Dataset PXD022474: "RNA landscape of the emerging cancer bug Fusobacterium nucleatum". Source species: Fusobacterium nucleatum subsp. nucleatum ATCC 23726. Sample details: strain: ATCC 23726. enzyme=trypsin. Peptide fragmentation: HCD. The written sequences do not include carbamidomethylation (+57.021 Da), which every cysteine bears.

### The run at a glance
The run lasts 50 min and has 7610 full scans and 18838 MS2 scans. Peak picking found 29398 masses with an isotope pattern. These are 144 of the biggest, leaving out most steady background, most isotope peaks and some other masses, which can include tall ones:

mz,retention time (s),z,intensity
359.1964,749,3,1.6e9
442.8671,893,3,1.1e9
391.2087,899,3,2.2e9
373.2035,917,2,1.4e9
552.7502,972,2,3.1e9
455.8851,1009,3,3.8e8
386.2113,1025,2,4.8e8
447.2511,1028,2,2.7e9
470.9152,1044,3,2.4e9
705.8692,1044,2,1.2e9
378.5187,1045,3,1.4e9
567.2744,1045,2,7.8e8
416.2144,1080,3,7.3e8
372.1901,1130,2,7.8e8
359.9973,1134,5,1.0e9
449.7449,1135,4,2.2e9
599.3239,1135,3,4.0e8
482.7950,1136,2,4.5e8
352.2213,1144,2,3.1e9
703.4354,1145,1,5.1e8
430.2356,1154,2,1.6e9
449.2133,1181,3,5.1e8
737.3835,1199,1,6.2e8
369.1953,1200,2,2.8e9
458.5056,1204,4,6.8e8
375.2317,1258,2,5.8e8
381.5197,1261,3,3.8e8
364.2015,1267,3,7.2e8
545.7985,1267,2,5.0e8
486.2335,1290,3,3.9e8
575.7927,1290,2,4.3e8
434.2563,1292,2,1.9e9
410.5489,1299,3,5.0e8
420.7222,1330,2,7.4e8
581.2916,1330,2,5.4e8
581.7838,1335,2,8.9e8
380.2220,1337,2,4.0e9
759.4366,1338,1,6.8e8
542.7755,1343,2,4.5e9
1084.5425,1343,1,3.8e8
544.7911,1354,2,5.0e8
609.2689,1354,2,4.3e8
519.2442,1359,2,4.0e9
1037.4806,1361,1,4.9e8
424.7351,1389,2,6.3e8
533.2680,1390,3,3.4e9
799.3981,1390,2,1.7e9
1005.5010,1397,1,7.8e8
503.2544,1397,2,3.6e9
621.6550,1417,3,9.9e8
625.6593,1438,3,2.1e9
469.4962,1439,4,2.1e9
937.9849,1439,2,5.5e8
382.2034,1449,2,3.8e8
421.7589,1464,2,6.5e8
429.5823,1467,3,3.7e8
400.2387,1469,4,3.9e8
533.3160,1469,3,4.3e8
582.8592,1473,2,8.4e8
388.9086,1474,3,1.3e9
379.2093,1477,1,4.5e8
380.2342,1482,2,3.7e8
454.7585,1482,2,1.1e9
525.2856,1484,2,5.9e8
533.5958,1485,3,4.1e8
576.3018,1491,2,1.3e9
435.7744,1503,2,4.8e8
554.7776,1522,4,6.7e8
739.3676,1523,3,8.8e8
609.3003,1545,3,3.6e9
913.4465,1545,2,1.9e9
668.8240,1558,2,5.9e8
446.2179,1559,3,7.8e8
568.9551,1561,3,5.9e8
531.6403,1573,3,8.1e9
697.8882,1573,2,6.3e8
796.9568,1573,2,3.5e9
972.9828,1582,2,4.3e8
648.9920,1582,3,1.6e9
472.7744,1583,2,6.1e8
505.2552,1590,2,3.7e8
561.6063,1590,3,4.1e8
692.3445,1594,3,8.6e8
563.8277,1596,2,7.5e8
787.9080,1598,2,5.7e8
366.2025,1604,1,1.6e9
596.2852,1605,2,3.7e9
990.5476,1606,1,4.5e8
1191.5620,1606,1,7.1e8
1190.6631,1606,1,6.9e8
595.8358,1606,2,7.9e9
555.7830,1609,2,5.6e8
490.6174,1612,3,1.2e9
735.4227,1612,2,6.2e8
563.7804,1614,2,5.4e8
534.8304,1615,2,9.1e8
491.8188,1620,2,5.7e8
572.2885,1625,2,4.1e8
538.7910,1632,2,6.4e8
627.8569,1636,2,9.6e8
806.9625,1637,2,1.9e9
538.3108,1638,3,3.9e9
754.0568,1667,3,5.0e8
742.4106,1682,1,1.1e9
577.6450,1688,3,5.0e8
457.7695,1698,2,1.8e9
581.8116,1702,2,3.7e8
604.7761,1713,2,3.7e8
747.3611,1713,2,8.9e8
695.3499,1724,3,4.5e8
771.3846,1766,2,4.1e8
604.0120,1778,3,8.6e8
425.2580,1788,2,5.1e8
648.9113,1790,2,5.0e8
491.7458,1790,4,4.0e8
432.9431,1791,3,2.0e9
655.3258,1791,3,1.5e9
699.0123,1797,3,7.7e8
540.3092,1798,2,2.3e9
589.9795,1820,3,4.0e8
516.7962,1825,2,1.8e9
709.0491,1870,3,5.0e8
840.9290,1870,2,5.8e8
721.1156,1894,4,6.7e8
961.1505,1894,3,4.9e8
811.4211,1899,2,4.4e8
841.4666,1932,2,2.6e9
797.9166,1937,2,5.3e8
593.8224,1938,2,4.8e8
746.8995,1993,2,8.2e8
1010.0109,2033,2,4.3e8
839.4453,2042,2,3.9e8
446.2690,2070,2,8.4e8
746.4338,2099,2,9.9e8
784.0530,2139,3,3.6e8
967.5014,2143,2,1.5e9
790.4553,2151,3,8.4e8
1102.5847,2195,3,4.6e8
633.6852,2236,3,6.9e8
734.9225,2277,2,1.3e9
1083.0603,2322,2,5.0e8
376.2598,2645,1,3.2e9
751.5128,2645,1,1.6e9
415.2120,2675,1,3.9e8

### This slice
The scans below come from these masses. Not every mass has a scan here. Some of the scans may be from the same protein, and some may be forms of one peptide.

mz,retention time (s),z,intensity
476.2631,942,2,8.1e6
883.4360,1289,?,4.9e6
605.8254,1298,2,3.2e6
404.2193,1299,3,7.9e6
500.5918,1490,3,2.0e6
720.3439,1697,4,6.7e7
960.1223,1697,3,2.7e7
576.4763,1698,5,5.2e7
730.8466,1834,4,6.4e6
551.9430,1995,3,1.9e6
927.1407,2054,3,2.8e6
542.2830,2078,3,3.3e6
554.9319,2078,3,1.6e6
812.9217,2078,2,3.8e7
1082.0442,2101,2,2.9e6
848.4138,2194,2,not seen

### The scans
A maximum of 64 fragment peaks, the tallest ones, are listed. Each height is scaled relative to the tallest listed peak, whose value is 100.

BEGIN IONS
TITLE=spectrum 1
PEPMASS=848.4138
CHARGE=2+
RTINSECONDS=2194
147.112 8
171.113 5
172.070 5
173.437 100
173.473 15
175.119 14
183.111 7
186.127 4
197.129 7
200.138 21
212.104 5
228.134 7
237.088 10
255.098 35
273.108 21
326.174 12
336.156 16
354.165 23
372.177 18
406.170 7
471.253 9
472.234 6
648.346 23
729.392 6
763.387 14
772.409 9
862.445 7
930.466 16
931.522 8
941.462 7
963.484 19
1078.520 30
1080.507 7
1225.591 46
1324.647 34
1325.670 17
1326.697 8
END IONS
Fragment annotation:
* 175.119 = y1 +R
* 648.346 = y5
* 763.387 = y6 +D
* 862.445 = y7 +V
* 963.484 = y8 +T
* 1078.520 = y9 +D
* 1225.591 = y10 +F
* 1324.647 = y11 +V
* 273.108 = b2 +(ac)-ET
* 372.177 = b3 +V
* 471.253 = b4 +V
* 255.098 = b2-H2O
* 354.165 = b3-H2O
Candidates:
- (ac)-ETVVFDTVDWSVTR (fairly high)

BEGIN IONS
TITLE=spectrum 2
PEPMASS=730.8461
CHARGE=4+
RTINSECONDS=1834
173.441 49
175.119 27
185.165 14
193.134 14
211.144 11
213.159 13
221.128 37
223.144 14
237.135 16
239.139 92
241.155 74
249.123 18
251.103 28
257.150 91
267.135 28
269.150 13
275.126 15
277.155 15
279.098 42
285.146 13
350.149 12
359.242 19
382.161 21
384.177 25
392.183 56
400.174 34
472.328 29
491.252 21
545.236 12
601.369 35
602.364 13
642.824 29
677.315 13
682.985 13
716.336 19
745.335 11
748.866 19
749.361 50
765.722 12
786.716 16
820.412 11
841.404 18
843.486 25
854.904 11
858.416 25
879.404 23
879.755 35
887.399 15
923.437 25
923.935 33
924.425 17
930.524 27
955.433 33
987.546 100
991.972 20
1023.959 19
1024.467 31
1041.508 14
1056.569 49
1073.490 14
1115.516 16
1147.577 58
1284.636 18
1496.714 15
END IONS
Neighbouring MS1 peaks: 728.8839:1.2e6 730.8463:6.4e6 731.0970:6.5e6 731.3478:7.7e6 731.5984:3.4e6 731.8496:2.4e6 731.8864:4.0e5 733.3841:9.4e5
Fragment annotation:
* 175.119 = y1 +R
* 359.242 = y3 +AL
* 472.328 = y4 +L
* 601.369 = y5 +E
* 843.486 = y7 +IE
* 930.524 = y8 +S
* 987.546 = y9 +G
* 1147.577 = y10 +C
* 1284.636 = y11 +H
* 642.824 = y11 2+
* 1496.714 = y13 +PD
* 748.866 = y13 2+
* 955.433 = y16 2+ +HM(ox)E
* 1023.959 = y17 2+ +H
* 682.985 = y17 3+
* 1073.490 = y18 2+ +V
* 786.716 = y20 3+ +LV
* 879.404 = y22 3+ +DY
* 285.146 = b2 +(ac)-EL
* 400.174 = b3 +D
* 887.399 = b14 2+
* 923.437 = y16-CH4SO 2+
* 267.135 = b2-H2O
* 382.161 = b3-H2O
* 257.150 = a2
* 185.165 = int. LV-CO
* 213.159 = int. LV
* 237.135 = int. VH
* 251.103 = int. DY-CO
* 275.126 = int. HH
* 277.155 = int. YL
* 279.098 = int. DY
* 350.149 = int. PDH
* 392.183 = int. LDY
* 491.252 = int. DYLV
* 923.935 = y16-CH4SO 2+ iso1
* 1024.467 = y17 2+ iso1
Candidates:
- (ac)-ELDYLVVHHM(ox)EPDHCGSIEELALR (very low)

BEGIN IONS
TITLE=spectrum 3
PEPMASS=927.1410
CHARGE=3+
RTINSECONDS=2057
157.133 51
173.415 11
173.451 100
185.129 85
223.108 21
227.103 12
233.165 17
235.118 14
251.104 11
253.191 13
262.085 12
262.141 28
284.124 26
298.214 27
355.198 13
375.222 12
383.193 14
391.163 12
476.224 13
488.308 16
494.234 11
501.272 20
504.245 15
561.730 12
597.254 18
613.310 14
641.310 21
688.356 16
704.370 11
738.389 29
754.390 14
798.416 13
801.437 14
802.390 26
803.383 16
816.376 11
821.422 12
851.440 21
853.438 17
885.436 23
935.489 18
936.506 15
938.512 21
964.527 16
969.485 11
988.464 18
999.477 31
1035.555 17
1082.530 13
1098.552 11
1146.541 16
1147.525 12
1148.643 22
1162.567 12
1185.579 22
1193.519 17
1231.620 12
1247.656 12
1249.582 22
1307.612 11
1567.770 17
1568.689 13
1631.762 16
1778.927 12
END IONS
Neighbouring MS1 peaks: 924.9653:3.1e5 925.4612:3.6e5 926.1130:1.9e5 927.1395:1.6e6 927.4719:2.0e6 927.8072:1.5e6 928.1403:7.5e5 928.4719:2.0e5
Fragment annotation:
* 262.141 = y2 +DK
* 375.222 = y3 +L
* 488.308 = y4 +L
* 798.416 = y6 +YM(ox)
* 885.436 = y7 +S
* 999.477 = y8 +N
* 1162.567 = y9 +Y
* 1249.582 = y10 +S
* 1631.762 = y14
* 816.376 = y14 2+
* 185.129 = b2 +LA
* 298.214 = b3 +L
* 688.356 = b6 +FEN
* 801.437 = b7 +I
* 938.512 = b8 +H
* 1035.555 = b9 +P
* 1148.643 = b10 +I
* 1146.541 = b20 2+
* 1098.552 = y9-CH4SO
* 1185.579 = y10-CH4SO
* 1567.770 = y14-CH4SO
* 157.133 = a2
* 284.124 = int. PEG
* 383.193 = int. PEGV
* 391.163 = int. FEN
* 494.234 = int. ENIH
* 504.245 = int. LFEN
Candidates:
- LALFENIHPIPEGVSYNSYM(ox)LLDK (high)

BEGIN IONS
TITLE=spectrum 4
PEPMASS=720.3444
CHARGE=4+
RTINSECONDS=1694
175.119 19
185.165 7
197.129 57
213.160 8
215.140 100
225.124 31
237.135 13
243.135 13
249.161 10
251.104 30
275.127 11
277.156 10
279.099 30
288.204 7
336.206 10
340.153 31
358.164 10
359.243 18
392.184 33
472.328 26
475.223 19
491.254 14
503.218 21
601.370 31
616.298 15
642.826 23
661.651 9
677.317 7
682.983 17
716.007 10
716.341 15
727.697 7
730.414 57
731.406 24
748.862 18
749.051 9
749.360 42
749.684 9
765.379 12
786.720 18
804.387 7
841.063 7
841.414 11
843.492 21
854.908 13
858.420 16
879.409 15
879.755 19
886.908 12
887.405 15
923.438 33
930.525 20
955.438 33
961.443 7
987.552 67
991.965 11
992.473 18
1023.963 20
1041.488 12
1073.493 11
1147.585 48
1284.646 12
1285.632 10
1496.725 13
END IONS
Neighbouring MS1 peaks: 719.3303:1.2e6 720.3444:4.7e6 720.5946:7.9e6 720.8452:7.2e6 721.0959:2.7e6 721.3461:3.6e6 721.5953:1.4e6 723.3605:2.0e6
Fragment annotation:
* 175.119 = y1 +R
* 288.204 = y2 +L
* 359.243 = y3 +A
* 472.328 = y4 +L
* 601.370 = y5 +E
* 730.414 = y6 +E
* 843.492 = y7 +I
* 930.525 = y8 +S
* 987.552 = y9 +G
* 1147.585 = y10 +C
* 1284.646 = y11 +H
* 642.826 = y11 2+
* 1496.725 = y13 +PD
* 748.862 = y13 2+
* 886.908 = y15 2+ +M(ox)E
* 955.438 = y16 2+ +H
* 1023.963 = y17 2+ +H
* 682.983 = y17 3+
* 1073.493 = y18 2+ +V
* 716.007 = y18 3+
* 786.720 = y20 3+ +LV
* 841.063 = y21 3+ +Y
* 879.409 = y22 3+ +D
* 243.135 = b2 +EL
* 358.164 = b3 +D
* 804.387 = y14-H2O 2+
* 854.908 = y15-CH4SO 2+
* 923.438 = y16-CH4SO 2+
* 991.965 = y17-CH4SO 2+
* 225.124 = b2-H2O
* 340.153 = b3-H2O
* 503.218 = b4-H2O
* 616.298 = b5-H2O
* 215.140 = a2
* 185.165 = int. LV-CO
* 213.160 = int. LV
* 237.135 = int. VH
* 249.161 = int. YL-CO
* 251.104 = int. DY-CO
* 275.127 = int. HH
* 277.156 = int. YL
* 279.099 = int. DY
* 336.206 = int. VVH
* 392.184 = int. LDY
* 491.254 = int. DYLV
* 716.341 = y18 3+ iso1
* 887.405 = y15 2+ iso1
* 992.473 = y17-CH4SO 2+ iso1
Candidates:
- ELDYLVVHHM(ox)EPDHCGSIEELALR (high)

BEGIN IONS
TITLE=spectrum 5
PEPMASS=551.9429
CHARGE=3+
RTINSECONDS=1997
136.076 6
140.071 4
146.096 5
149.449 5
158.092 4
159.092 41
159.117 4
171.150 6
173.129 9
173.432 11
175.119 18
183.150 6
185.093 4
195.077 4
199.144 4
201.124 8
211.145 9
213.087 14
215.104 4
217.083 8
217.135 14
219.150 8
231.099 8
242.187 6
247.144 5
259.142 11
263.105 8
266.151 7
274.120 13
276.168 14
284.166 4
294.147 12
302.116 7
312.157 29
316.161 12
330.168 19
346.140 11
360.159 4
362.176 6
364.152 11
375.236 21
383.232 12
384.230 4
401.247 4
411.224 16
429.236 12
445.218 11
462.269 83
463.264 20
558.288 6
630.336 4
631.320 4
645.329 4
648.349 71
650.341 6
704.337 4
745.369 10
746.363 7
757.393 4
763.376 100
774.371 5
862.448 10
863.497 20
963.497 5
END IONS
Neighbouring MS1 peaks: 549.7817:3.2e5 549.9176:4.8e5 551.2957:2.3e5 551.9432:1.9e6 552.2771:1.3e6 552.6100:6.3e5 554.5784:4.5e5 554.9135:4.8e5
Against scan 1, this peptide measures about 42.01 Da lighter. The peaks in common include scan 1's y1, y5, y6, y7 and y8. Moved by the same mass: scan 1's b2 to 231.099, b3 to 330.168, b4 to 429.236.
Fragment annotation:
* 175.119 = y1 +R
* 276.168 = y2 +T
* 375.236 = y3 +V
* 462.269 = y4 +S
* 648.349 = y5 +W
* 763.376 = y6 +D
* 862.448 = y7 +V
* 963.497 = y8 +T
* 231.099 = b2 +ET
* 330.168 = b3 +V
* 429.236 = b4 +V
* 158.092 = y1-NH3
* 259.142 = y2-NH3
* 630.336 = y5-H2O
* 631.320 = y5-NH3
* 316.161 = y5-NH3 2+
* 745.369 = y6-H2O
* 213.087 = b2-H2O
* 312.157 = b3-H2O
* 411.224 = b4-H2O
* 774.371 = b7-H2O
* 171.150 = int. VV-CO
* 173.129 = int. TV-CO
* 199.144 = int. VV
* 201.124 = int. TV
* 215.104 = int. VD
* 217.083 = int. DT
* 219.150 = int. VF-CO
* 247.144 = int. VF
* 263.105 = int. FD
* 274.120 = int. WS
* 302.116 = int. DW
* 346.140 = int. FDT-H2O
* 364.152 = int. FDT
* 159.092 = Imm-W
Candidates:
- ETVVFDTVDWSVTR (high)

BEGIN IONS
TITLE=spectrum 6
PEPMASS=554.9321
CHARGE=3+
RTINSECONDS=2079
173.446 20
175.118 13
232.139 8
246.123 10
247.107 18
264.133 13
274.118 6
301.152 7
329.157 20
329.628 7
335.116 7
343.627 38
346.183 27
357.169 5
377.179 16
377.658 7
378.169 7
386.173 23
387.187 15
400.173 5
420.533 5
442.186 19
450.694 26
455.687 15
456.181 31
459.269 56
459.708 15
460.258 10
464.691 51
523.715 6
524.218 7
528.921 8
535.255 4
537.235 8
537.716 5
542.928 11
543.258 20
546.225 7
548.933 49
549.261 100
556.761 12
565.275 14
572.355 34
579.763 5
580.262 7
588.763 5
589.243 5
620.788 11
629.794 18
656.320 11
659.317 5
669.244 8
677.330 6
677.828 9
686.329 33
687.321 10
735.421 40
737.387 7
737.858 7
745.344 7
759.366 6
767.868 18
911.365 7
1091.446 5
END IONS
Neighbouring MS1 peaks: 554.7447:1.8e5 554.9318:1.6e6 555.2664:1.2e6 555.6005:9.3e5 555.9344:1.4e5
Fragment annotation:
* 175.118 = y1 +R
* 232.139 = y2 +G
* 346.183 = y3 +N
* 459.269 = y4 +L
* 572.355 = y5 +L
* 735.421 = y6 +Y
* 629.794 = y10 2+
* 686.329 = y11 2+ +I
* 767.868 = y12 2+ +Y
* 1091.446 = b8
* 329.157 = y3-NH3
* 620.788 = y10-H2O 2+
* 677.330 = y11-H2O 2+
* 677.828 = y11-NH3 2+
* 759.366 = y12-NH3 2+
* 274.118 = b2-H2O
* 264.133 = a2
* 548.933 = p-H2O 3+
* 549.261 = p-NH3 3+
Candidates:
- QYIENIEYLLNGR plus a calcium ion in place of two protons (+37.947 Da), site not determined (fairly high)

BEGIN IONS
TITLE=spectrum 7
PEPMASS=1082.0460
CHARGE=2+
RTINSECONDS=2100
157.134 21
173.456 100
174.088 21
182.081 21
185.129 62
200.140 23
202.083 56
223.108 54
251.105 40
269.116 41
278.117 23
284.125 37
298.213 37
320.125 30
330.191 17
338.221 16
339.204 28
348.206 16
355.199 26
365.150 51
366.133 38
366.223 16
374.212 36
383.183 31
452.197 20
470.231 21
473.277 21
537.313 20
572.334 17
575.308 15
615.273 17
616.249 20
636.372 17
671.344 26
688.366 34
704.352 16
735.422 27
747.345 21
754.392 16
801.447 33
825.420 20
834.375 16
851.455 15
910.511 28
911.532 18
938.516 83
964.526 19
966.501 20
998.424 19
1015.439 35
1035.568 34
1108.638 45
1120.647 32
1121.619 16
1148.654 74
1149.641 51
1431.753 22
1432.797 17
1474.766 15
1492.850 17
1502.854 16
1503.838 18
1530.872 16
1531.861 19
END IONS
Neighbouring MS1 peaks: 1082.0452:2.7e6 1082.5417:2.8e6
Against scan 3, this peptide measures about 616.32 Da lighter. Recurring here: that scan's b2, b3, b6, b7, b8, b9 and b10. Shifted by that mass: scan 3's y7 to 269.116 (y2 here), y14 to 1015.439 (y9 here).
Fragment annotation:
* 182.081 = y1 +Y
* 269.116 = y2 +S
* 1015.439 = y9
* 185.129 = b2 +LA
* 298.213 = b3 +L
* 688.366 = b6 +FEN
* 801.447 = b7 +I
* 938.516 = b8 +H
* 1035.568 = b9 +P
* 1148.654 = b10 +I
* 1431.753 = b13 +PEG
* 251.105 = y2-H2O
* 365.150 = y3-H2O
* 366.133 = y3-NH3
* 998.424 = y9-NH3
* 671.344 = b6-NH3
* 157.134 = a2
* 910.511 = a8
* 1120.647 = a10
* 284.125 = int. PEG
* 348.206 = int. IHP
Candidates:
- LALFENIHPIPEGVSYNSY (high)

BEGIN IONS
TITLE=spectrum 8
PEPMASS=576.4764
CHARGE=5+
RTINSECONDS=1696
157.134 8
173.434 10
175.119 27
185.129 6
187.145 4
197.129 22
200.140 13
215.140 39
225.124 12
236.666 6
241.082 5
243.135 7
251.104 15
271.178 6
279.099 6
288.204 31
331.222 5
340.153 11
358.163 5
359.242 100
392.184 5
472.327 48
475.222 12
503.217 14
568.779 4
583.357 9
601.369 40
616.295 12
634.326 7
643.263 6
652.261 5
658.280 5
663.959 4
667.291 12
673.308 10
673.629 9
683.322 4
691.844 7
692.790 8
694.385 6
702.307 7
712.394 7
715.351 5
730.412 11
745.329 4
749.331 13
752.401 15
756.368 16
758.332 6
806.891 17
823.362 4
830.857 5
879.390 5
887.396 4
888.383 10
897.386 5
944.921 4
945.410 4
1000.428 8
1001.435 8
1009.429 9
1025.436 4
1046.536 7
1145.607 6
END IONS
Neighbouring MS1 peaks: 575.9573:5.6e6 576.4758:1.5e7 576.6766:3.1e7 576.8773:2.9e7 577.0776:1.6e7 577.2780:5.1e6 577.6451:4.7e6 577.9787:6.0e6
Same neutral mass as scan 4, at another charge and at about the same time. The peaks in common include that scan's b2, b3, y1, y2, y3, y4, y5 and y6.
Fragment annotation:
* 175.119 = y1 +R
* 288.204 = y2 +L
* 359.242 = y3 +A
* 472.327 = y4 +L
* 236.666 = y4 2+
* 601.369 = y5 +E
* 730.412 = y6 +E
* 243.135 = b2 +EL
* 358.163 = b3 +D
* 271.178 = y2-NH3
* 583.357 = y5-H2O
* 712.394 = y6-H2O
* 225.124 = b2-H2O
* 340.153 = b3-H2O
* 503.217 = b4-H2O
* 616.295 = b5-H2O
* 1009.429 = b17-H2O 2+
* 215.140 = a2
* 157.134 = int. LA-CO
* 185.129 = int. LA
* 251.104 = int. DY-CO
* 279.099 = int. DY
* 392.184 = int. LDY
Candidates:
- ELDYLVVHHM(ox)EPDHCGSIEELALR (fairly high)

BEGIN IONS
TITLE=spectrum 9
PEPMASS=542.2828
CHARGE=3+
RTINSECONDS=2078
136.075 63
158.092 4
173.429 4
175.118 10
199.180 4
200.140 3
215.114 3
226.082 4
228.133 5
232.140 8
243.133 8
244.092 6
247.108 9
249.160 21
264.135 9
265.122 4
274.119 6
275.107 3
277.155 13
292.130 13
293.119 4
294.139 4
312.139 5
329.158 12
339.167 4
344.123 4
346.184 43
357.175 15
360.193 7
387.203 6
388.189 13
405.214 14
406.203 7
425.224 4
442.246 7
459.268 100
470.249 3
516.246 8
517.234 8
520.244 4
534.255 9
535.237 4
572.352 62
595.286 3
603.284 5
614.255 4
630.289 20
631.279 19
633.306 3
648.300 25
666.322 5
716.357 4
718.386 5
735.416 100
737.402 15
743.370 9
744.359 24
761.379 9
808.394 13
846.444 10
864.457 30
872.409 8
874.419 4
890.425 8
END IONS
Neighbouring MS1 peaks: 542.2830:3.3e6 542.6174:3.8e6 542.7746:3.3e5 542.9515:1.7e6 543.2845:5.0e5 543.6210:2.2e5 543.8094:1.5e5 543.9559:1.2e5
Against scan 6, the neutral mass is about 37.95 Da lighter. The peaks in common include that scan's y1, y2, y3, y4, y5 and y6.
Fragment annotation:
* 175.118 = y1 +R
* 232.140 = y2 +G
* 346.184 = y3 +N
* 459.268 = y4 +L
* 572.352 = y5 +L
* 735.416 = y6 +Y
* 864.457 = y7 +E
* 292.130 = b2 +QY
* 405.214 = b3 +I
* 534.255 = b4 +E
* 648.300 = b5 +N
* 761.379 = b6 +I
* 890.425 = b7 +E
* 158.092 = y1-NH3
* 215.114 = y2-NH3
* 329.158 = y3-NH3
* 442.246 = y4-NH3
* 718.386 = y6-NH3
* 846.444 = y7-H2O
* 274.119 = b2-H2O
* 387.203 = b3-H2O
* 388.189 = b3-NH3
* 516.246 = b4-H2O
* 517.234 = b4-NH3
* 630.289 = b5-H2O
* 631.279 = b5-NH3
* 743.370 = b6-H2O
* 744.359 = b6-NH3
* 872.409 = b7-H2O
* 264.135 = a2
* 200.140 = int. NI-CO
* 226.082 = int. EN-H2O
* 228.133 = int. NI
* 243.133 = int. IE
* 244.092 = int. EN
* 249.160 = int. YI-CO
* 277.155 = int. YI
* 339.167 = int. IEN-H2O
* 357.175 = int. IEN
* 520.244 = int. YIEN
* 136.075 = Imm-Y
Candidates:
- QYIENIEYLLNGR (high)

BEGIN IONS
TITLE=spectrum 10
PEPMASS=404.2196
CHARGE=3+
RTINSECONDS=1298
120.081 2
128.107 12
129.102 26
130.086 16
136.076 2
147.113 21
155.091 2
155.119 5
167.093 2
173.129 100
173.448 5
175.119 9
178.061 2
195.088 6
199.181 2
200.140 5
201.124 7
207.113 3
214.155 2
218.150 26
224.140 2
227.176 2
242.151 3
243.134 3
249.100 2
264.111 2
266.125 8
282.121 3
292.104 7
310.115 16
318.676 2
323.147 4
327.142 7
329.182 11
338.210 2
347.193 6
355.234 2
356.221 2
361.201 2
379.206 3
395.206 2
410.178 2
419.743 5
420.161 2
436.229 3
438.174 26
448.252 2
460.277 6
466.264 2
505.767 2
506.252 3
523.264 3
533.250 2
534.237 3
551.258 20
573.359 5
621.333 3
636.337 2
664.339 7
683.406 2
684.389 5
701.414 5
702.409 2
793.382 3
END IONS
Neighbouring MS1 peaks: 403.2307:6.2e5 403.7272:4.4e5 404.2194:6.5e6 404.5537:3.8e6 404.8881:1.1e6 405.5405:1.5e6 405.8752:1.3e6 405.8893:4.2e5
Fragment annotation:
* 147.113 = y1 +K
* 218.150 = y2 +A
* 347.193 = y3 +E
* 460.277 = y4 +I
* 573.359 = y5 +L
* 701.414 = y6 +Q
* 419.743 = y7 2+ +H
* 448.252 = y8 2+ +G
* 505.767 = y9 2+ +N(deam)
* 201.124 = b2 +SI
* 129.102 = y1-H2O
* 130.086 = y1-NH3
* 200.140 = y2-H2O
* 329.182 = y3-H2O
* 683.406 = y6-H2O
* 684.389 = y6-NH3
* 173.129 = a2
* 167.093 = int. GH-CO
* 195.088 = int. GH
* 199.181 = int. LI-CO
* 214.155 = int. QL-CO
* 227.176 = int. LI
* 242.151 = int. QL
* 243.134 = int. IE
* 266.125 = int. HQ
* 310.115 = int. N(deam)GH
* 323.147 = int. GHQ
* 338.210 = int. LIE-H2O
* 355.234 = int. QLI
* 356.221 = int. LIE
* 379.206 = int. HQL
* 436.229 = int. GHQL
* 438.174 = int. N(deam)GHQ
Candidates:
- SIN(deam)GHQLIEAK (high)

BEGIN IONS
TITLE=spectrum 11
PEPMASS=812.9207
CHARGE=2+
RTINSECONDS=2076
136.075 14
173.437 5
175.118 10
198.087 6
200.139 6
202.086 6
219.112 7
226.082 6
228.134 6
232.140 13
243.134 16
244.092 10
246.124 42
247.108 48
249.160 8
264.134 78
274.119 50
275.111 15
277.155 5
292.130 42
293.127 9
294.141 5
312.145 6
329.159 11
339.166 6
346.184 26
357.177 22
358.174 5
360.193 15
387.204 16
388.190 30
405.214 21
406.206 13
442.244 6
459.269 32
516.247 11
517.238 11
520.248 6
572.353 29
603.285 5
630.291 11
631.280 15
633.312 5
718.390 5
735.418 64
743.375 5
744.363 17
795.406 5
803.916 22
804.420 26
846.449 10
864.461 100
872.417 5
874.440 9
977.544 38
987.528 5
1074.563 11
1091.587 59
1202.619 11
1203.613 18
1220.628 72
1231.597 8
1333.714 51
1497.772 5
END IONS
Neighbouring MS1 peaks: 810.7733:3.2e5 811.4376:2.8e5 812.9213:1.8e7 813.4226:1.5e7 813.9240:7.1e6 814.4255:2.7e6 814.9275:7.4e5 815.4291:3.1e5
Same neutral mass as scan 9, in a different charge state and at about the same time. Shared peaks include scan 9's b3, y1, y2, y3, y4, y5, y6 and y7.
Fragment annotation:
* 175.118 = y1 +R
* 232.140 = y2 +G
* 346.184 = y3 +N
* 459.269 = y4 +L
* 572.353 = y5 +L
* 735.418 = y6 +Y
* 864.461 = y7 +E
* 977.544 = y8 +I
* 1091.587 = y9 +N
* 1220.628 = y10 +E
* 1333.714 = y11 +I
* 292.130 = b2 +QY
* 405.214 = b3 +I
* 329.159 = y3-NH3
* 442.244 = y4-NH3
* 718.390 = y6-NH3
* 846.449 = y7-H2O
* 1074.563 = y9-NH3
* 1202.619 = y10-H2O
* 1203.613 = y10-NH3
* 274.119 = b2-H2O
* 387.204 = b3-H2O
* 388.190 = b3-NH3
* 516.247 = b4-H2O
* 630.291 = b5-H2O
* 743.375 = b6-H2O
* 744.363 = b6-NH3
* 872.417 = b7-H2O
* 264.134 = a2
* 803.916 = p-H2O 2+
* 200.139 = int. NI-CO
* 226.082 = int. EN-H2O
* 228.134 = int. NI
* 243.134 = int. IE
* 244.092 = int. EN
* 249.160 = int. YI-CO
* 277.155 = int. YI
* 339.166 = int. IEN-H2O
* 357.177 = int. IEN
* 136.075 = Imm-Y
* 804.420 = p-H2O 2+ iso1
Candidates:
- QYIENIEYLLNGR (high)

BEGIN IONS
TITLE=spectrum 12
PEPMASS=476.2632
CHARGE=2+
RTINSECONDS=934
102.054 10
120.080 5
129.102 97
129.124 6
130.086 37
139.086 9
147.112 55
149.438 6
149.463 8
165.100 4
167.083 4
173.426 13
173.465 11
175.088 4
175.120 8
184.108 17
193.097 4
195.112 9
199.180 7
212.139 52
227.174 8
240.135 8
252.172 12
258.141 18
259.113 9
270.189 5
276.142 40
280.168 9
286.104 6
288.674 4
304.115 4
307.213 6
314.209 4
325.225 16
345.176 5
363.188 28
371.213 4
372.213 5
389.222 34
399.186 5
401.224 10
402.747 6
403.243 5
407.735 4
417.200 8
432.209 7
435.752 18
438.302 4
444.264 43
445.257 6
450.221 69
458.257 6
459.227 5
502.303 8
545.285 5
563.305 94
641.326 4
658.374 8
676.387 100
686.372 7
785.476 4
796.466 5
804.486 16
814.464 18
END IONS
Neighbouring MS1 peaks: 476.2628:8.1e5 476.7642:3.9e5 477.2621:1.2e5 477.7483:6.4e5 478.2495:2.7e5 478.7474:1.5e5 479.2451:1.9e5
Fragment annotation:
* 147.112 = y1 +K
* 363.188 = y3 +SE
* 450.221 = y4 +S
* 563.305 = y5 +I
* 676.387 = y6 +I
* 804.486 = y7 +K
* 402.747 = y7 2+
* 276.142 = b2 +M(ox)K
* 389.222 = b3 +I
* 502.303 = b4 +I
* 129.102 = y1-H2O
* 130.086 = y1-NH3
* 258.141 = y2-H2O
* 345.176 = y3-H2O
* 432.209 = y4-H2O
* 658.374 = y6-H2O
* 212.139 = b2-CH4SO
* 259.113 = b2-NH3
* 325.225 = b3-CH4SO
* 371.213 = b3-H2O
* 444.264 = p-CH4SO 2+
* 199.180 = int. II-CO
* 227.174 = int. II
* 286.104 = int. SSE-H2O
* 304.115 = int. SSE
* 314.209 = int. IIS
* 417.200 = int. ISSE
* 102.054 = Imm-E
Candidates:
- M(ox)KIISSEK (high)

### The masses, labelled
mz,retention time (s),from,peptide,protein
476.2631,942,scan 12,M(ox)KIISSEK,Metallo-beta-lactamase domain protein (D5RDA1)
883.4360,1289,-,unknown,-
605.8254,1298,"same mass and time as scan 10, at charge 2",SIN(deam)GHQLIEAK,Metallo-beta-lactamase domain protein (D5RDA1)
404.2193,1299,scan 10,SIN(deam)GHQLIEAK,Metallo-beta-lactamase domain protein (D5RDA1)
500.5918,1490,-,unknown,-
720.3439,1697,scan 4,ELDYLVVHHM(ox)EPDHCGSIEELALR,Metallo-beta-lactamase domain protein (D5RDA1)
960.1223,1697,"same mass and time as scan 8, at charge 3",ELDYLVVHHM(ox)EPDHCGSIEELALR,Metallo-beta-lactamase domain protein (D5RDA1)
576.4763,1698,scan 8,ELDYLVVHHM(ox)EPDHCGSIEELALR,Metallo-beta-lactamase domain protein (D5RDA1)
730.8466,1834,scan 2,(ac)-ELDYLVVHHM(ox)EPDHCGSIEELALR (only a guess),"Metallo-beta-lactamase domain protein (D5RDA1), if the peptide is right"
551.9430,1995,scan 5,ETVVFDTVDWSVTR,Metallo-beta-lactamase domain protein (D5RDA1)
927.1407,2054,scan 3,LALFENIHPIPEGVSYNSYM(ox)LLDK,Metallo-beta-lactamase domain protein (D5RDA1)
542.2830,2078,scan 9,QYIENIEYLLNGR,Metallo-beta-lactamase domain protein (D5RDA1)
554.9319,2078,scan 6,QYIENIEYLLNGR with a calcium ion in place of two protons (+37.947 Da); the site is not settled,Metallo-beta-lactamase domain protein (D5RDA1)
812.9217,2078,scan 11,QYIENIEYLLNGR,Metallo-beta-lactamase domain protein (D5RDA1)
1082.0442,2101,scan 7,LALFENIHPIPEGVSYNSY,Metallo-beta-lactamase domain protein (D5RDA1)
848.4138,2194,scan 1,(ac)-ETVVFDTVDWSVTR,Metallo-beta-lactamase domain protein (D5RDA1)

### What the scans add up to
- Scans 1, 3, 4, 5, 6, 7, 8, 9, 10, 11 and 12: 7 peptides of Metallo-beta-lactamase domain protein (HMPREF0397_1186, D5RDA1). These scans cover residues 21-95, 99-106 and 118-128 of its 405 residues. Scan 2 may belong here too.